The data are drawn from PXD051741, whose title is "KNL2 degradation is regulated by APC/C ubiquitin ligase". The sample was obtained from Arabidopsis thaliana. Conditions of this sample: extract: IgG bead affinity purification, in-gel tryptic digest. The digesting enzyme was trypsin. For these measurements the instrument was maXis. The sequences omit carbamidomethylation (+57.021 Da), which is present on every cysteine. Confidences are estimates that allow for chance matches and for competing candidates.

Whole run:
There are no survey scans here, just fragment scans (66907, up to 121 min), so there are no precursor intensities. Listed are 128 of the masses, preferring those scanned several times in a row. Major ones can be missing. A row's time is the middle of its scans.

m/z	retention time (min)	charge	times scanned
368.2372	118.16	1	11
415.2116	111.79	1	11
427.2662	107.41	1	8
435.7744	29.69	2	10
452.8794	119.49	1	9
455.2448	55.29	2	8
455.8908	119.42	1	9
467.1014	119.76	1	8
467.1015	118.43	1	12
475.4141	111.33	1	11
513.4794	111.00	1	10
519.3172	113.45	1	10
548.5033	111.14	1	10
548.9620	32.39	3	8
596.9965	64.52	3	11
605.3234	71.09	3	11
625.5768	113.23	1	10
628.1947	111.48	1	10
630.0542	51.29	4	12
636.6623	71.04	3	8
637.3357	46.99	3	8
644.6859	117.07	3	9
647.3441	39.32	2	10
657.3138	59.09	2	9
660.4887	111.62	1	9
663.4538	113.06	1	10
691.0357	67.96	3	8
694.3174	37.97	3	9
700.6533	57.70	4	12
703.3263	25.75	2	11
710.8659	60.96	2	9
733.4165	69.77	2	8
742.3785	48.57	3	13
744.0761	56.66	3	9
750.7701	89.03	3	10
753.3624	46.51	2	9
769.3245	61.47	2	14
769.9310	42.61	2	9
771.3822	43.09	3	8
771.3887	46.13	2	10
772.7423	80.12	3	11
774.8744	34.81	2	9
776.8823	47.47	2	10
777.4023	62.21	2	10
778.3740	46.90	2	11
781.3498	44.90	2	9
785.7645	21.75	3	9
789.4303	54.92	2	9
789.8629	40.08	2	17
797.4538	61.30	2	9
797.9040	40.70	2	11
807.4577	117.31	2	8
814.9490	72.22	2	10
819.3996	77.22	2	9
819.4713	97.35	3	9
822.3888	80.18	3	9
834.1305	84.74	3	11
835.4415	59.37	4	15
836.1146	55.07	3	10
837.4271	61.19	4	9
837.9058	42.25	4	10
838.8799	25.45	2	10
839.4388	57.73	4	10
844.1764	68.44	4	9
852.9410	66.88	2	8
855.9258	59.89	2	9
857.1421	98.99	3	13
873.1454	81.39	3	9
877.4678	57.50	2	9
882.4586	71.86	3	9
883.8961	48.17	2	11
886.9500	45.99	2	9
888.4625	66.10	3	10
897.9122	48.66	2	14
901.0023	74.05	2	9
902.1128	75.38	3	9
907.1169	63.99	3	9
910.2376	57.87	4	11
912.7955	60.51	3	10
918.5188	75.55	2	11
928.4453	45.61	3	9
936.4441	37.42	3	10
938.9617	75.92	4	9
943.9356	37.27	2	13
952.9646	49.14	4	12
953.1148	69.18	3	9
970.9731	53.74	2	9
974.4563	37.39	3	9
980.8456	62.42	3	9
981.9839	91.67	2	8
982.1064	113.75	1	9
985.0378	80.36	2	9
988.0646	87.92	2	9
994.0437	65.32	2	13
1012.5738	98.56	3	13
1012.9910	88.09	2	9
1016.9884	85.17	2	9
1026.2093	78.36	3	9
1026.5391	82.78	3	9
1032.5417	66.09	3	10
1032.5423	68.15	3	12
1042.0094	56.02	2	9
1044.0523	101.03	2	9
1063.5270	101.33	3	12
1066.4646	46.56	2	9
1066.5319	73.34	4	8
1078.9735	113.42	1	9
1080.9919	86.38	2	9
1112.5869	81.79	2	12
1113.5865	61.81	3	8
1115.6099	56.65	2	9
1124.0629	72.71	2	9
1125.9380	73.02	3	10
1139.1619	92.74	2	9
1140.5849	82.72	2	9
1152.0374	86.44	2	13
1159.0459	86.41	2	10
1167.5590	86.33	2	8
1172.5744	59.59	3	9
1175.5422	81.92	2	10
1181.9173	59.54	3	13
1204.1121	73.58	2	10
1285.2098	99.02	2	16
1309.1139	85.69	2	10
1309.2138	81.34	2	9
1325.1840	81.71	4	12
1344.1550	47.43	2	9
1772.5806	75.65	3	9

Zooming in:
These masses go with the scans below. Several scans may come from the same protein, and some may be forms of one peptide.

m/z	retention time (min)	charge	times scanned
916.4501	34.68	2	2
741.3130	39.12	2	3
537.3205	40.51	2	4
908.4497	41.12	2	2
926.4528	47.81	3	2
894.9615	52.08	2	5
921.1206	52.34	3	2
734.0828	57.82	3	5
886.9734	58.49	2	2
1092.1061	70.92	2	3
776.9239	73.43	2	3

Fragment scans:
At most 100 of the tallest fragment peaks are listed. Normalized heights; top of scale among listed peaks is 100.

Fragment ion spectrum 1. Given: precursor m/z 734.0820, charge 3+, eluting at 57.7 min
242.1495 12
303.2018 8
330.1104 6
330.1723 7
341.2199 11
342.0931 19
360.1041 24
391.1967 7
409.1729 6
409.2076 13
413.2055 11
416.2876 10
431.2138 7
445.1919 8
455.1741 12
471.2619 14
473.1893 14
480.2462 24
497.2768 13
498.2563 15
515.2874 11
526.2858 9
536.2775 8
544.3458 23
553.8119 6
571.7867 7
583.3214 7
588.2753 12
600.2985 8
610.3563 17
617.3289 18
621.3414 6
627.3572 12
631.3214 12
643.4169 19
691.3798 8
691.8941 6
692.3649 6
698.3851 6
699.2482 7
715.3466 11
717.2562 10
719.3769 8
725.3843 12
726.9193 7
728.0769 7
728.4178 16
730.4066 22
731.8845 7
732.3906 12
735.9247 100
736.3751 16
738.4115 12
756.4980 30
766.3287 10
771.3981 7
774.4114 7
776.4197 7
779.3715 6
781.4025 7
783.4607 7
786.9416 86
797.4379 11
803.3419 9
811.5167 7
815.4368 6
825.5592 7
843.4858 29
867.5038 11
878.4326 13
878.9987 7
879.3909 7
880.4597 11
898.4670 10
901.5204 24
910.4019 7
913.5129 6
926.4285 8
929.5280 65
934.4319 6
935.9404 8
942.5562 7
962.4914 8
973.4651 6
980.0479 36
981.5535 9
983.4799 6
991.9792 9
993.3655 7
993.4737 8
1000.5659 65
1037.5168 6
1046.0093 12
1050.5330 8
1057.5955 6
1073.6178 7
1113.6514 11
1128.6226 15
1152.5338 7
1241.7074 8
Best hit: QITTALPPHLADVLIINDAGK, weak, 50%; or QITTALPPHLADVLILNDAGK, weak, 50%
Labelled peaks (first sequence): y6 = 617.33, y7 = 730.41, y8 = 843.49, y9 = 942.56, y10 = 1057.60, y11 = 1128.62, y12 = 1241.71, y14++ = 738.41, y15++ = 786.94, y17++ = 879.00, y18++ = 929.53, y19++ = 980.05, b2 = 242.15, b5 = 515.29, b14++ = 735.92, y6-NH3 = 600.30, b5-H2O = 497.28, b5-NH3 = 498.26, b6-H2O = 610.36, b9-H2O++ = 471.26, b14-H2O++ = 726.92, b15-H2O++ = 783.46, parent-H2O+++ = 728.08, parent-NH3+++ = 728.42, internal IIN = 341.22, internal PPHLAD = 631.32

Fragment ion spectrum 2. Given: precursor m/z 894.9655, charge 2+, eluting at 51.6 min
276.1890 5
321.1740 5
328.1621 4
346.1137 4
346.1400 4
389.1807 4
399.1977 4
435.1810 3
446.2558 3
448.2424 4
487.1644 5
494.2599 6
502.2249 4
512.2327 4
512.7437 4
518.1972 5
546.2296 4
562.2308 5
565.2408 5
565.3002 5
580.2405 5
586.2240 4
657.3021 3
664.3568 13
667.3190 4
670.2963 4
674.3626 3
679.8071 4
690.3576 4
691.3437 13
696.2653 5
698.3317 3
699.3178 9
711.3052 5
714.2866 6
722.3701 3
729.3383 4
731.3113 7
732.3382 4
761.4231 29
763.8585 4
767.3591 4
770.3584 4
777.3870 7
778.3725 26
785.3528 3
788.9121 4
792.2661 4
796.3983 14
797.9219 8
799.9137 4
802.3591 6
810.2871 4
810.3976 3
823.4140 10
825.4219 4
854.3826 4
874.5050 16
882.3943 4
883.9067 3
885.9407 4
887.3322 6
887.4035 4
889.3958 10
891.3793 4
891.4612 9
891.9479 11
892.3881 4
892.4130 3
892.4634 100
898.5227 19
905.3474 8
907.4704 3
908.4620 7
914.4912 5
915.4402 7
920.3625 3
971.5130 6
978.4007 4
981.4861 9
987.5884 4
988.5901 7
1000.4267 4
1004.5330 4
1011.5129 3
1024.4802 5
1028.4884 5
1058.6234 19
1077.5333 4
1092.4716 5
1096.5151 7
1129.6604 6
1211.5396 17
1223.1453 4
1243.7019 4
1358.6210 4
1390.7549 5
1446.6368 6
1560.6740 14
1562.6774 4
Best hit: NVNAM[Oxidation]NAAILPVMLSSK, strong, 90%
Labelled peaks: y3 = 321.17, y5 = 565.30, y6 = 664.36, y7 = 761.42, y8 = 874.51, y9 = 987.59, y10 = 1058.62, y11 = 1129.66, y12 = 1243.70, y13 = 1390.75, b3 = 328.16, b4 = 399.20, b5 = 546.23, b7 = 731.31, b8 = 802.36, b9 = 915.44, b7-CH4SO = 667.32, b7-NH3 = 714.29

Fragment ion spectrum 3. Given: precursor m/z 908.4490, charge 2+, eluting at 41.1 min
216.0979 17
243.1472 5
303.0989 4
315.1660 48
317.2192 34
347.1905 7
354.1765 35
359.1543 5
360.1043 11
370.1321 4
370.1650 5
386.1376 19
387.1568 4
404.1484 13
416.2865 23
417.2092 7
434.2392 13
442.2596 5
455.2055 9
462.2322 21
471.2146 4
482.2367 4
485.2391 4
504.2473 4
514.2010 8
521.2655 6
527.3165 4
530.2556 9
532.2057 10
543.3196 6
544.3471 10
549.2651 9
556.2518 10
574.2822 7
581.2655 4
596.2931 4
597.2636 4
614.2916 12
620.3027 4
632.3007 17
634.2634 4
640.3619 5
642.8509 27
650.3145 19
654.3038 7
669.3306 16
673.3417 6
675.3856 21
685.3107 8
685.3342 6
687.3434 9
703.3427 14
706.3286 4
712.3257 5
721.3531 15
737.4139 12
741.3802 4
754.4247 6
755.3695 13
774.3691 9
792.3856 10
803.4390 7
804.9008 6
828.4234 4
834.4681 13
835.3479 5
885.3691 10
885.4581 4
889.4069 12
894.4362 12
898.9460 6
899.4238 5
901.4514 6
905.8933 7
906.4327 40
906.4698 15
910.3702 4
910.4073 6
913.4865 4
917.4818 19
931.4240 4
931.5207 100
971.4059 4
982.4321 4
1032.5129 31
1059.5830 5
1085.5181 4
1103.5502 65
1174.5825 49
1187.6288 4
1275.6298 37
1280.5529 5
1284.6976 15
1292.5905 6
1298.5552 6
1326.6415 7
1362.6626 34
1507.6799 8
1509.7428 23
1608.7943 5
Best hit: [Acetyl]-METQPQQPPPPPVAEK, very strong, 99%
Labelled peaks: y3 = 347.19, y5 = 543.32, y6 = 640.36, y7 = 737.41, y8 = 834.47, y9 = 931.52, y10 = 1059.58, y11 = 1187.63, y12 = 1284.70, y12++ = 642.85, b2 = 303.10, b3 = 404.15, b4 = 532.21, b7 = 885.37, b8 = 982.43, b3-H2O = 386.14, b4-H2O = 514.20, internal QPQ = 354.18, internal ETQ = 359.15, internal QPQQ = 482.24

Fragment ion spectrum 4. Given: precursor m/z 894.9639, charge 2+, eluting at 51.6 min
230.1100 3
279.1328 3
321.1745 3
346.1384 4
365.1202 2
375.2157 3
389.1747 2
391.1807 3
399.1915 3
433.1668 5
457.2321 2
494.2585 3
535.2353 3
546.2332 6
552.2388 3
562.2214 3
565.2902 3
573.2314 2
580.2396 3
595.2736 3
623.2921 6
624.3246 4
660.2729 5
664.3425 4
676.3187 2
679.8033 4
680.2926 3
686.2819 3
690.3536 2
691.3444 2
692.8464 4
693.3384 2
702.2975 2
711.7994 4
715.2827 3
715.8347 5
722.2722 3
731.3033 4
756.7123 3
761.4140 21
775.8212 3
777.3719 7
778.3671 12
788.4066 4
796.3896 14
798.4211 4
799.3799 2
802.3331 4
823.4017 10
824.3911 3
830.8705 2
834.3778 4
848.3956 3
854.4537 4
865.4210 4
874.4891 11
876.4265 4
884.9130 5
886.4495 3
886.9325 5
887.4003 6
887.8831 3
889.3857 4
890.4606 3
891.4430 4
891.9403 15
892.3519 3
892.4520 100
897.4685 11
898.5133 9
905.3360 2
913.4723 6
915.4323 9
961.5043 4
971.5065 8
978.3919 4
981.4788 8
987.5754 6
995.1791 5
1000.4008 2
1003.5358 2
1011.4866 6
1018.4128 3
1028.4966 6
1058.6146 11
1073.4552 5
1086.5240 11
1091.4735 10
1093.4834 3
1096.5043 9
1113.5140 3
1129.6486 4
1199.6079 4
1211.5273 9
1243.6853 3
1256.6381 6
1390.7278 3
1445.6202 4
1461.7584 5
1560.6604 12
Same precursor as scan 2 and at about the same time. The peaks in common include that scan's y5, y7, y8, y9, y10, y11, y12 and y13.
Best hit: NVNAM[Oxidation]NAAILPVMLSSK, strong, 90%
Labelled peaks: y3 = 321.17, y5 = 565.29, y7 = 761.41, y8 = 874.49, y9 = 987.58, y10 = 1058.61, y11 = 1129.65, y12 = 1243.69, y13 = 1390.73, y14 = 1461.76, y15++ = 788.41, b4 = 399.19, b5 = 546.23, b6 = 660.27, b7 = 731.30, b8 = 802.33, b9 = 915.43, b10 = 1028.50, b10-NH3 = 1011.49, parent-NH3++ = 886.45

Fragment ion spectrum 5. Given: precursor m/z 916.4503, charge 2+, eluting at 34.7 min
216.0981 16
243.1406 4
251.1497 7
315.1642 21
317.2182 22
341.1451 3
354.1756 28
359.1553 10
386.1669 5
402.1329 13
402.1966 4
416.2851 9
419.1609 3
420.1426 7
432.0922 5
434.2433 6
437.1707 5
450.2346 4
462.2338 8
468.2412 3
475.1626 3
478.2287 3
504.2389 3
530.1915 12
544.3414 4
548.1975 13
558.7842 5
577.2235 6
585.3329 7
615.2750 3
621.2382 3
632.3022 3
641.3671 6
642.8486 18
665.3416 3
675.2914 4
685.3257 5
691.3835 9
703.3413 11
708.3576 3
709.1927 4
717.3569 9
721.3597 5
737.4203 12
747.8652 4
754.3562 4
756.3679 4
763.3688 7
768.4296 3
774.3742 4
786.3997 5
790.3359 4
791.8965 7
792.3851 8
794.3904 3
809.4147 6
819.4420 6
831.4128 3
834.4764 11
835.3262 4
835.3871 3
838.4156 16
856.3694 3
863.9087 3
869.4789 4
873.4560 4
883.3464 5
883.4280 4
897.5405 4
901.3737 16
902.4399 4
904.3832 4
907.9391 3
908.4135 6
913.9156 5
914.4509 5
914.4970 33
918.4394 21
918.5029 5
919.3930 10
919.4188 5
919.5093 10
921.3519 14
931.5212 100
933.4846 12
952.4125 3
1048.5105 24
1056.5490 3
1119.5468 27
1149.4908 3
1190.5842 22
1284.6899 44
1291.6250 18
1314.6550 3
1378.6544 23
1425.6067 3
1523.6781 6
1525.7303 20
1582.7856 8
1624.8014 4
Relative to scan 3, the neutral mass is about 16.00 Da heavier. Shared peaks include that scan's y7, y8, y9, y12 and y12++. Moved by the same mass: scan 3's b3 to 420.14, b4 to 548.20, b7 to 901.37.
Best hit: [Acetyl]-M[Oxidation]ETQPQQPPPPPVAEK, strong, 90%
Labelled peaks: y7 = 737.42, y8 = 834.48, y9 = 931.52, y12 = 1284.69, y12++ = 642.85, b3 = 420.14, b4 = 548.20, b7 = 901.37, y9-NH3 = 914.50, y15-H2O = 1624.80, b3-H2O = 402.13, b4-H2O = 530.19, b7-H2O = 883.35, parent-NH3++ = 907.94, internal ETQ-H2O = 341.15, internal QPQ = 354.18, internal ETQ = 359.16

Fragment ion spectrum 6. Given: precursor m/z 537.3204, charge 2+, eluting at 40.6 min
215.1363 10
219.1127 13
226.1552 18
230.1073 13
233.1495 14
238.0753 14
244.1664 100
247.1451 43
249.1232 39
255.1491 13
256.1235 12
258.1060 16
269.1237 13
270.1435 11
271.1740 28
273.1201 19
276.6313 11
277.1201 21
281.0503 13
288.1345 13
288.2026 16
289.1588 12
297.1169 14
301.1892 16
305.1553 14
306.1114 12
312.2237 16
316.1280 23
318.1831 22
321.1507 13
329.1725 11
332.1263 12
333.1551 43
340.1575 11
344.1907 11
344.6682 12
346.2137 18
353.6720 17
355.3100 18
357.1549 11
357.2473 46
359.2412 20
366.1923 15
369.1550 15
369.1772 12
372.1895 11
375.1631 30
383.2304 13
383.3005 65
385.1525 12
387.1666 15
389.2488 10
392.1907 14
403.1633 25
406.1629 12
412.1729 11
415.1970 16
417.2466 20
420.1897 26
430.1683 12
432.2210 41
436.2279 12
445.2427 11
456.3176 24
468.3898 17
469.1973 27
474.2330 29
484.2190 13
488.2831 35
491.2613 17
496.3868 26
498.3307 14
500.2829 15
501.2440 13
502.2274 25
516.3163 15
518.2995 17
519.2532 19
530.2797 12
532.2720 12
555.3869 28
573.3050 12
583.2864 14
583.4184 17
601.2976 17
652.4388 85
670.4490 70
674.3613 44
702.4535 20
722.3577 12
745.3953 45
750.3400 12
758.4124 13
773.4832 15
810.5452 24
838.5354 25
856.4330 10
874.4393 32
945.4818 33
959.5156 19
Best hit: VSNAFVVLPK, very strong, 99%
Labelled peaks: y2 = 244.17, y3 = 357.25, y4 = 456.32, y5 = 555.39, y6 = 702.45, y7 = 773.48, b4 = 372.19, b5 = 519.25, y2-H2O = 226.16, b5-H2O = 501.24, b5-NH3 = 502.23, b6-NH3 = 601.30, a4 = 344.19, a5 = 491.26

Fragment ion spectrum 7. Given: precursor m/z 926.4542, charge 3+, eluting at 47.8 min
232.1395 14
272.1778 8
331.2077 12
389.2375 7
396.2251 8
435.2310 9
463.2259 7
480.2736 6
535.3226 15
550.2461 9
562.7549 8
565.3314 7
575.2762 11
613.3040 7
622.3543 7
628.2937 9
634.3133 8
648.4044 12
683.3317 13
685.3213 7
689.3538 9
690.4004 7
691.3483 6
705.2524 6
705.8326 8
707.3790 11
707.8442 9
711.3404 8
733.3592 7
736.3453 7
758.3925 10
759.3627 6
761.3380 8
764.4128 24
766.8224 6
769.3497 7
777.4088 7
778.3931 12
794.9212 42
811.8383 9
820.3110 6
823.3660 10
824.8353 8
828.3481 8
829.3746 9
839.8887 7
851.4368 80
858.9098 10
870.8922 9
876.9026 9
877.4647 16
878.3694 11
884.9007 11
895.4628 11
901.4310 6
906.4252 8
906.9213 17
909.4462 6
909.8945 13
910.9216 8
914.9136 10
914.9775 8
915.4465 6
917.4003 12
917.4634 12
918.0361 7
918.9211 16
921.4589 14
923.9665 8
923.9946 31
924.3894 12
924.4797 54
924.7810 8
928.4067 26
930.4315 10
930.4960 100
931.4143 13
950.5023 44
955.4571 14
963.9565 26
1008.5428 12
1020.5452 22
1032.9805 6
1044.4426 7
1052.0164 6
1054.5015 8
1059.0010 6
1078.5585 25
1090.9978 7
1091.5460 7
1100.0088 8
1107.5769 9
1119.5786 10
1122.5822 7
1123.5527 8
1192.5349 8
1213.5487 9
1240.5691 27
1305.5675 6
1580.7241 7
Best hit: IALPGQSNNINNQGMM[Oxidation]QVSGTQFVGR, weak, 60%; or IALPGQSNNINNQGM[Oxidation]MQVSGTQFVGR, very weak, 25%
Labelled peaks (first sequence): y2 = 232.14, y3 = 331.21, y6 = 707.38, y7 = 764.41, y8 = 851.44, y9 = 950.50, y10 = 1078.56, y11++ = 613.30, y23++ = 1240.57, b9 = 895.46, b10 = 1008.54, b11 = 1122.58, y16-NH3++ = 876.90, y20-NH3++ = 1091.00, internal LPGQ = 396.23

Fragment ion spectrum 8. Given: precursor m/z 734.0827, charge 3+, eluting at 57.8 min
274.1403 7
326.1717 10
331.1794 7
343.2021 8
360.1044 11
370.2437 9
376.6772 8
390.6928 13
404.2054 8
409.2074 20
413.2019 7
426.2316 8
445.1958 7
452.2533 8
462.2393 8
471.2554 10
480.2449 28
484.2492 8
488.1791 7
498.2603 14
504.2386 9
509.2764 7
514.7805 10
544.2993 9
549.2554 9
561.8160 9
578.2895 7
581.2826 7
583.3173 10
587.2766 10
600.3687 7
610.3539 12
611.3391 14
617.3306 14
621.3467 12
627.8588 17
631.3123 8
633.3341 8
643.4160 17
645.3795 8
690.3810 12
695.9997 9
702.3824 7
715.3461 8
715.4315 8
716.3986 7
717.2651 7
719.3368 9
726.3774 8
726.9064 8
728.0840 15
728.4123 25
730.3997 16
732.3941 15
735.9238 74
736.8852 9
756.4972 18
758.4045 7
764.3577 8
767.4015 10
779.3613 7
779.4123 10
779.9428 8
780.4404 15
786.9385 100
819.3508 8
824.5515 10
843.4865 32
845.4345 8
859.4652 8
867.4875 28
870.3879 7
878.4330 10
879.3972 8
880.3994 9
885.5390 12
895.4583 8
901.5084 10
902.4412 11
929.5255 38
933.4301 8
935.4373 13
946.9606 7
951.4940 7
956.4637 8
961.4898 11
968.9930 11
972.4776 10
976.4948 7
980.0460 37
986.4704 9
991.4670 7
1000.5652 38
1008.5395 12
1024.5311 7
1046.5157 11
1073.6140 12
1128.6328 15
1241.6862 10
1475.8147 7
Best hit: QITTALPPHLADVLIINDAGK, weak, 50%; or QITTALPPHLADVLILNDAGK, weak, 50%
Labelled peaks (first sequence): y5 = 504.24, y6 = 617.33, y7 = 730.40, y8 = 843.49, y11 = 1128.63, y12 = 1241.69, y12++ = 621.35, y14 = 1475.81, y15++ = 786.94, y18++ = 929.53, y19++ = 980.05, b3 = 343.20, b14++ = 735.92, b3-NH3 = 326.17, b4-H2O = 426.23, b5-NH3 = 498.26, b6-H2O = 610.35, b6-NH3 = 611.34, b9-H2O++ = 471.26, b14-H2O++ = 726.91, parent-H2O+++ = 728.08, parent-NH3+++ = 728.41, internal TTA = 274.14, internal PHLADV = 633.33

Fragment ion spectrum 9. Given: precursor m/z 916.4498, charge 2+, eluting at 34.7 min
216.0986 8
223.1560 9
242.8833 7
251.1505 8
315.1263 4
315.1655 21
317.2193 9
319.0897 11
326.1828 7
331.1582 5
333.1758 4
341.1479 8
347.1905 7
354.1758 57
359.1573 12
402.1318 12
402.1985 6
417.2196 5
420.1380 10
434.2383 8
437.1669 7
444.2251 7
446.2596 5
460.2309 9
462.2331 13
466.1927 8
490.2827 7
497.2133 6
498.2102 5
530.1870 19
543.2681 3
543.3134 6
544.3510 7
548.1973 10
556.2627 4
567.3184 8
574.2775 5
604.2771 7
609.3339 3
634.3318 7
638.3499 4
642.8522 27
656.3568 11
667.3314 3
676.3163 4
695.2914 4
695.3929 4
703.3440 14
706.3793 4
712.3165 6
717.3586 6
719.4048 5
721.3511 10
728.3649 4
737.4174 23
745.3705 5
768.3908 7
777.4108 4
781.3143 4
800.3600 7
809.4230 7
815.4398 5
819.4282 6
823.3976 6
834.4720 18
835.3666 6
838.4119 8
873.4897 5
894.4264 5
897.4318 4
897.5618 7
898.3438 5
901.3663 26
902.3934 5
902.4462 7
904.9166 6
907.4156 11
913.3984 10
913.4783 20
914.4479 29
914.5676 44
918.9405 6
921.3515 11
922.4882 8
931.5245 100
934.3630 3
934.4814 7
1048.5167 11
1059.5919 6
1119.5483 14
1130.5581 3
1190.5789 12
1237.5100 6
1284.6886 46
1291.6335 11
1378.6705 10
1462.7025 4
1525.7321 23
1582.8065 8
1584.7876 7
Same precursor as scan 5 and at about the same time. The peaks in common include scan 5's b3, b4, b7, y7, y8, y9, y12 and y12++.
Best hit: [Acetyl]-M[Oxidation]ETQPQQPPPPPVAEK, very strong, 99%
Labelled peaks: y3 = 347.19, y4 = 446.26, y5 = 543.31, y7 = 737.42, y8 = 834.47, y9 = 931.52, y10 = 1059.59, y12 = 1284.69, y12++ = 642.85, b2 = 319.09, b3 = 420.14, b4 = 548.20, b7 = 901.37, y7-H2O = 719.40, y12-NH3++ = 634.33, b3-H2O = 402.13, b4-H2O = 530.19, internal QPQ = 354.18, internal ETQ = 359.16

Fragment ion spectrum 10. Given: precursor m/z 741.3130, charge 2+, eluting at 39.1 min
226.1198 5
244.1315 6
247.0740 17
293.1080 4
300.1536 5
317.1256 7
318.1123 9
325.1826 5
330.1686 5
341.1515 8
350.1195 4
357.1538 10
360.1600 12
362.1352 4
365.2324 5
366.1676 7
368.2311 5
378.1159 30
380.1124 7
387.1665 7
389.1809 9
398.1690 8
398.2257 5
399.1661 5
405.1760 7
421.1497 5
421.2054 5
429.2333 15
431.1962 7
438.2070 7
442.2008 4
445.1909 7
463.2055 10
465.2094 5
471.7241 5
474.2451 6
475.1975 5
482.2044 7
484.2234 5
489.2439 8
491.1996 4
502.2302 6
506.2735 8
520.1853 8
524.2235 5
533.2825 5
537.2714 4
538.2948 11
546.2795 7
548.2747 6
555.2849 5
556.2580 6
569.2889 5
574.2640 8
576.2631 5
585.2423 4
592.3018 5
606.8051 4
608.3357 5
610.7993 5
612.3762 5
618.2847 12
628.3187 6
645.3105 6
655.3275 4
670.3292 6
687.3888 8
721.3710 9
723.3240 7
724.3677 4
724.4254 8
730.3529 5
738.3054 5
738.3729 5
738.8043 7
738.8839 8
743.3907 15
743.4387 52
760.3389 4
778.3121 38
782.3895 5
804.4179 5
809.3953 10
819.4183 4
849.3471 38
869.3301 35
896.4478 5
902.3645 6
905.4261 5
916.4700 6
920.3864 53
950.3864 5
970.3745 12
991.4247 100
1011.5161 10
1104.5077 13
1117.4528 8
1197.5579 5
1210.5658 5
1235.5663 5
Best hit: MDMIAAACENAER, very strong, 99%
Labelled peaks: y4 = 489.24, y5 = 618.28, y6 = 778.31, y7 = 849.35, y8 = 920.39, y9 = 991.42, y10 = 1104.51, y11 = 1235.57, b2 = 247.07, b3 = 378.12, b4 = 491.20, y8-H2O = 902.36, a3 = 350.12, a4 = 463.21, internal DMI = 360.16, internal DMIA = 431.20

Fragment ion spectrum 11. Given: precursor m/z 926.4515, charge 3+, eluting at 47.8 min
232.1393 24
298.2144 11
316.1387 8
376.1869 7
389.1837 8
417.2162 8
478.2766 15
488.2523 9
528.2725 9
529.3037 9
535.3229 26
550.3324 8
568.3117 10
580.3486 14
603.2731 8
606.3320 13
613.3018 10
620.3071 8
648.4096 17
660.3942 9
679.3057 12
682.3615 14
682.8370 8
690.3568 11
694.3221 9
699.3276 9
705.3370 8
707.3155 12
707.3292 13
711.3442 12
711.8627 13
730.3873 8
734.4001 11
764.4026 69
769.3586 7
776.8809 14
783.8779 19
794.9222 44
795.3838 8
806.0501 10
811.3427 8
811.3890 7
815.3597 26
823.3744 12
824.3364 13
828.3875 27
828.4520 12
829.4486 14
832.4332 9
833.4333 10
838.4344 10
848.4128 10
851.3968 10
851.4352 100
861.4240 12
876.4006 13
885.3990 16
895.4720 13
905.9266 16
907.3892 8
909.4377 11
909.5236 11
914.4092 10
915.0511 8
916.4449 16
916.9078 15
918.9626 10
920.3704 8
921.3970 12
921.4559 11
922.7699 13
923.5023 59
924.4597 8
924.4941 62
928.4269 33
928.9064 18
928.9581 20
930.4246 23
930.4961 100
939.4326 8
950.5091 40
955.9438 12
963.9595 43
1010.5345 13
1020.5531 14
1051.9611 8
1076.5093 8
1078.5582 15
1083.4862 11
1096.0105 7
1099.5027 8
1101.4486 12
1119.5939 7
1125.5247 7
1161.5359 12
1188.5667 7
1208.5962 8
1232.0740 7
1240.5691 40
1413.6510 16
Best hit: IALPGQSNNINNQGMM[Oxidation]QVSGTQFVGR, strong, 95%; or IALPGQSNNINNQGM[Oxidation]MQVSGTQFVGR, very weak, 5%
Labelled peaks (first sequence): y2 = 232.14, y4 = 478.28, y5 = 606.33, y7 = 764.40, y8 = 851.44, y9 = 950.51, y10 = 1078.56, y11++ = 613.30, y13 = 1413.65, y13++ = 707.33, y15++ = 828.39, y16++ = 885.40, y20++ = 1099.50, y23++ = 1240.57, b3 = 298.21, b6 = 580.35, b9 = 895.47, y6-NH3 = 690.36, y8-H2O = 833.43, y8-H2O++ = 417.22, y16-H2O++ = 876.40, y23-NH3++ = 1232.07

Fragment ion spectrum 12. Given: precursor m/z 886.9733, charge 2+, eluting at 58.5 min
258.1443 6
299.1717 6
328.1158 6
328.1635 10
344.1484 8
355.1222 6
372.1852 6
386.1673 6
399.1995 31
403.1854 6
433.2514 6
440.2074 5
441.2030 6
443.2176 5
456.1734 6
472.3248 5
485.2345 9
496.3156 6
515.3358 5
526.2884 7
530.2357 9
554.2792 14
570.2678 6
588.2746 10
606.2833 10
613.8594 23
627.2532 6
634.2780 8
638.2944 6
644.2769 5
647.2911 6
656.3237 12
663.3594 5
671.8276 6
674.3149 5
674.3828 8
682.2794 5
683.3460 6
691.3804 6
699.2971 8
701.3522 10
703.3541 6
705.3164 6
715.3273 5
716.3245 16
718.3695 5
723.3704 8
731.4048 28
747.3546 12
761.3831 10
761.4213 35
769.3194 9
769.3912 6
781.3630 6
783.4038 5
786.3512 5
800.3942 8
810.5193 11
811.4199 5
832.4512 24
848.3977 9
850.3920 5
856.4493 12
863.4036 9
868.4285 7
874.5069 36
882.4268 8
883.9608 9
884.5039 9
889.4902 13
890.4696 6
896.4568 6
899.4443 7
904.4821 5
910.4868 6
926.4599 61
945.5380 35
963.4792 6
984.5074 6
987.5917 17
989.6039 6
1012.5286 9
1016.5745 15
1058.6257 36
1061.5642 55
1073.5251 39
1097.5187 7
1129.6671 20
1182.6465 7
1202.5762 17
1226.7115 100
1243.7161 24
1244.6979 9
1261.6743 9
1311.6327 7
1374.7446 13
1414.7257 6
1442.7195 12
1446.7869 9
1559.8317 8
Against scan 4, the neutral mass is about 15.98 Da lighter. Shared peaks include that scan's b4, y7, y8, y9, y10 and y11. Moved by the same mass: scan 4's b6 to 644.28, b7 to 715.33, b8 to 786.35, b9 to 899.44, b10 to 1012.53.
Best hit: NVNAMNAAILPVMLSSK, very strong, 99%
Labelled peaks: y7 = 761.42, y8 = 874.51, y9 = 987.59, y10 = 1058.63, y11 = 1129.67, y12 = 1243.72, y13 = 1374.74, y15 = 1559.83, b3 = 328.16, b4 = 399.20, b5 = 530.24, b6 = 644.28, b7 = 715.33, b8 = 786.35, b9 = 899.44, b10 = 1012.53, b6-NH3 = 627.25, b8-NH3 = 769.32, b9-NH3 = 882.43
Further peaks fit a co-eluting peptide: IDETLEFPLPGEEER, charge 2, m/z 887.43; its peaks: y6 = 716.32, y8 = 926.46, y9 = 1073.53, y10 = 1202.58

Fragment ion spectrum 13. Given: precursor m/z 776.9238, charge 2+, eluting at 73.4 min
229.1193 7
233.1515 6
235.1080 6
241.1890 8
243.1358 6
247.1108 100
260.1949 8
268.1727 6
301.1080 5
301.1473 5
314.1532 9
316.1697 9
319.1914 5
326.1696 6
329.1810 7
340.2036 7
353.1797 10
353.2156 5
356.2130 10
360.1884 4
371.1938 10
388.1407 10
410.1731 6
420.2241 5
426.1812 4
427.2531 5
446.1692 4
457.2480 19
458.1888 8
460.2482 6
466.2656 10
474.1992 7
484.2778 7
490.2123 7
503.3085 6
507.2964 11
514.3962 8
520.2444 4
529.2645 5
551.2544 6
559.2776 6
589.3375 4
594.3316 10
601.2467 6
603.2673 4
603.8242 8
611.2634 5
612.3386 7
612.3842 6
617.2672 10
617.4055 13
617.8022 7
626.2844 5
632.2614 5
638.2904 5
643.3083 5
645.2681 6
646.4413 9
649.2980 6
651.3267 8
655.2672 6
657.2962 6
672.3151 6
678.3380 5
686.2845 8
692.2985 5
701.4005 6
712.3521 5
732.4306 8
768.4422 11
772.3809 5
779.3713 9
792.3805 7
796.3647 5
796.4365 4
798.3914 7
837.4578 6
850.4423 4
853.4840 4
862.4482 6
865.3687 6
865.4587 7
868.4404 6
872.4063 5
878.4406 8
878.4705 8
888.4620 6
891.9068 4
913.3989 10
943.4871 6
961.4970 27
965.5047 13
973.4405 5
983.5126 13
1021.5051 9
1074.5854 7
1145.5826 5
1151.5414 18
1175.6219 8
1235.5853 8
Best hit: EQLLQGVQSLPIPM, very strong, 99%
Labelled peaks: y2 = 247.11, y3 = 360.19, y4 = 457.25, b3 = 371.19, b4 = 484.28, b5 = 612.34, b9 = 983.51, b3-H2O = 353.18, b4-H2O = 466.27, b5-H2O = 594.33, b8-H2O = 878.47, b9-H2O = 965.50, b11-H2O = 1175.62, internal QSL = 329.18

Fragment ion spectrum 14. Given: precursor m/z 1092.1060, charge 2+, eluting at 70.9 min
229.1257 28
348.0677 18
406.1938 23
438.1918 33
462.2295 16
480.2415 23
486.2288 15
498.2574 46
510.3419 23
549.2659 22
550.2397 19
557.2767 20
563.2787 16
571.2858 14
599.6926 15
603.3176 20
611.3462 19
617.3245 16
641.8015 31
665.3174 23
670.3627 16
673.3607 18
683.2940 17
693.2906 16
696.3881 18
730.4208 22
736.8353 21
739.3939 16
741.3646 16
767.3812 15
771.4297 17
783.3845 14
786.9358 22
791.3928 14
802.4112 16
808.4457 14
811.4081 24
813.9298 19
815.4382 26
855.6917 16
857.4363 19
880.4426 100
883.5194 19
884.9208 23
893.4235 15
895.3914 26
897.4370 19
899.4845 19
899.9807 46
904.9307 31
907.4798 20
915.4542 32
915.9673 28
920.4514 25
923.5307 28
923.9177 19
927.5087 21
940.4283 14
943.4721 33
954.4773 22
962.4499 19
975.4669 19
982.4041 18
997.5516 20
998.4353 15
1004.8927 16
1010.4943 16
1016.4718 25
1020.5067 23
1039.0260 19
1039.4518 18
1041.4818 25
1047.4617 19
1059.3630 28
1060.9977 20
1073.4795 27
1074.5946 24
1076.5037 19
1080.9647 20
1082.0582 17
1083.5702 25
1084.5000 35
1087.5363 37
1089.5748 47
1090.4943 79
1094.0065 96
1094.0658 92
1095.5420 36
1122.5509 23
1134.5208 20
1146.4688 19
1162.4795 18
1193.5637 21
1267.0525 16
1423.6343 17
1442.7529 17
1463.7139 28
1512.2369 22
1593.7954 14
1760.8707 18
Best hit: [Gln->pyro-Glu]-QITTALPPHLADVLIINDAGK, very weak, 30%; or [Gln->pyro-Glu]-QITTALPPHLADVLILNDAGK, very weak, 30%
Labelled peaks (first sequence): y6 = 617.32, y7 = 730.42, y15++ = 786.94, b5 = 498.26, b6 = 611.35, y5-H2O = 486.23, b5-H2O = 480.24

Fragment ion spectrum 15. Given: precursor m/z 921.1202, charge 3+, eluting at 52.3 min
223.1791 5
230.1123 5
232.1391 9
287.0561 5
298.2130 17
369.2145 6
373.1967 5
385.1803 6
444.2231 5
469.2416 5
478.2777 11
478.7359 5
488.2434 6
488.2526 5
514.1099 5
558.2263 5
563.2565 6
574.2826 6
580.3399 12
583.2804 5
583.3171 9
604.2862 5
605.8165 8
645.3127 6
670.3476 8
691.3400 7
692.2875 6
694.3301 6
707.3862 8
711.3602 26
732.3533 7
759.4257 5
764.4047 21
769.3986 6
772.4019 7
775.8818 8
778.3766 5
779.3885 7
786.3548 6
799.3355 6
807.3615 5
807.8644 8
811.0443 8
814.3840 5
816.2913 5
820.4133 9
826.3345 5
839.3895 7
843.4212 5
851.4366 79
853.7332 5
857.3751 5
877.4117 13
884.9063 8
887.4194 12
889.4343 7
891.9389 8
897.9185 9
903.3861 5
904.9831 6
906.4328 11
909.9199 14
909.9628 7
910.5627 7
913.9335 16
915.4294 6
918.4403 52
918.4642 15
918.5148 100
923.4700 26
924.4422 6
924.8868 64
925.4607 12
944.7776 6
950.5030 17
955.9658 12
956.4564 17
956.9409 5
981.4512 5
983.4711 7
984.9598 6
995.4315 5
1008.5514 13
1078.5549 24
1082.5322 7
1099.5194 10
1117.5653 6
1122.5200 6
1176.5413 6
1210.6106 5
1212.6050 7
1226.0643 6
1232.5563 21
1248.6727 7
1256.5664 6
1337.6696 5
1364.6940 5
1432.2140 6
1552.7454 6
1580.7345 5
Compared with scan 11, the neutral mass is about 15.99 Da lighter. Shared peaks include scan 11's b3, b6, y2, y4, y7, y8, y9 and y10. Shifted by that mass, divided by the ion's charge: scan 11's y16++ to 877.41, y23++ to 1232.56.
Best hit: IALPGQSNNINNQGMMQVSGTQFVGR, strong, 90%
Labelled peaks: y2 = 232.14, y4 = 478.28, y6 = 707.39, y7 = 764.40, y8 = 851.44, y9 = 950.50, y10 = 1078.55, y16++ = 877.41, y23++ = 1232.56, b3 = 298.21, b6 = 580.34, b10 = 1008.55, b13 = 1364.69, b15 = 1552.75, parent-NH3+++ = 915.43

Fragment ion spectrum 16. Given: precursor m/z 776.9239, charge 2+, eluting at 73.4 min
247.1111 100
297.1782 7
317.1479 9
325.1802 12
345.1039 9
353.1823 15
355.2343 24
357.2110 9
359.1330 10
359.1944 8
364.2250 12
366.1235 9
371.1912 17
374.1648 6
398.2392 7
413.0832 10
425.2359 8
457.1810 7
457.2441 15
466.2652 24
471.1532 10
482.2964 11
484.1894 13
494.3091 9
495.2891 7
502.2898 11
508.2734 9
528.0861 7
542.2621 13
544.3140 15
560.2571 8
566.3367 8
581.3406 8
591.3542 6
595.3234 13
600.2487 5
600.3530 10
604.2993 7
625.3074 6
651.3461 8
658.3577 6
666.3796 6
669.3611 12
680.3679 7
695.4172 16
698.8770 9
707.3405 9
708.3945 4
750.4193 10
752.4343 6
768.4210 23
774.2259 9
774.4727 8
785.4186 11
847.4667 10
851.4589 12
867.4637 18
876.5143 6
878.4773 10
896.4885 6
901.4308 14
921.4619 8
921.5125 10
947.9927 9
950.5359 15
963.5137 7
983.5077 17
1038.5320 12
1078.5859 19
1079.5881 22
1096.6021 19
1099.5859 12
The same precursor as scan 13 and at about the same time. Recurring here: scan 13's b3, b9, y2 and y4.
Best hit: EQLLQGVQSLPIPM, very strong, 99%
Labelled peaks: y2 = 247.11, y4 = 457.24, y7 = 785.42, b3 = 371.19, b6 = 669.36, b7 = 768.42, b8 = 896.49, b9 = 983.51, b10 = 1096.60, y8-NH3 = 867.46, b3-H2O = 353.18, b4-H2O = 466.27, b6-H2O = 651.35, b7-H2O = 750.42, b8-H2O = 878.48, b10-H2O = 1078.59, b10-NH3 = 1079.59, internal QLL = 355.23, internal LQGV = 398.24

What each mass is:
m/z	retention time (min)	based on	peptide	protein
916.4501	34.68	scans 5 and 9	[Acetyl]-M[Oxidation]ETQPQQPPPPPVAEK	MED8
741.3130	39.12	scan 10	MDMIAAACENAER	MED8
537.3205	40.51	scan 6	VSNAFVVLPK	MED8
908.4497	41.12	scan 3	[Acetyl]-METQPQQPPPPPVAEK	MED8
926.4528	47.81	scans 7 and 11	IALPGQSNNINNQGMM[Oxidation]QVSGTQFVGR (site uncertain)	MED8
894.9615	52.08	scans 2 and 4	NVNAM[Oxidation]NAAILPVMLSSK	MED8
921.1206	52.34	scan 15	IALPGQSNNINNQGMMQVSGTQFVGR	MED8
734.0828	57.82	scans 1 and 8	QITTALPPHLADVLIINDAGK (I or L uncertain)	MED8
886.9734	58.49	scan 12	NVNAMNAAILPVMLSSK	MED8
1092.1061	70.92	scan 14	[Gln->pyro-Glu]-QITTALPPHLADVLIINDAGK (only a guess)	MED8, if the peptide is right
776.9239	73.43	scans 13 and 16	EQLLQGVQSLPIPM	MED8

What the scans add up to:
- Scans 1, 2, 3, 4, 5, 6, 7, 8, 9, 10, 11, 12, 13, 15 and 16: 7 peptides of Mediator of RNA polymerase II transcription subunit 8 (MED8, Q4V3C1). These scans cover residues 1-16, 84-110, 124-137, 146-158 and 214-260 of its 524 residues. Scan 14 may belong here too.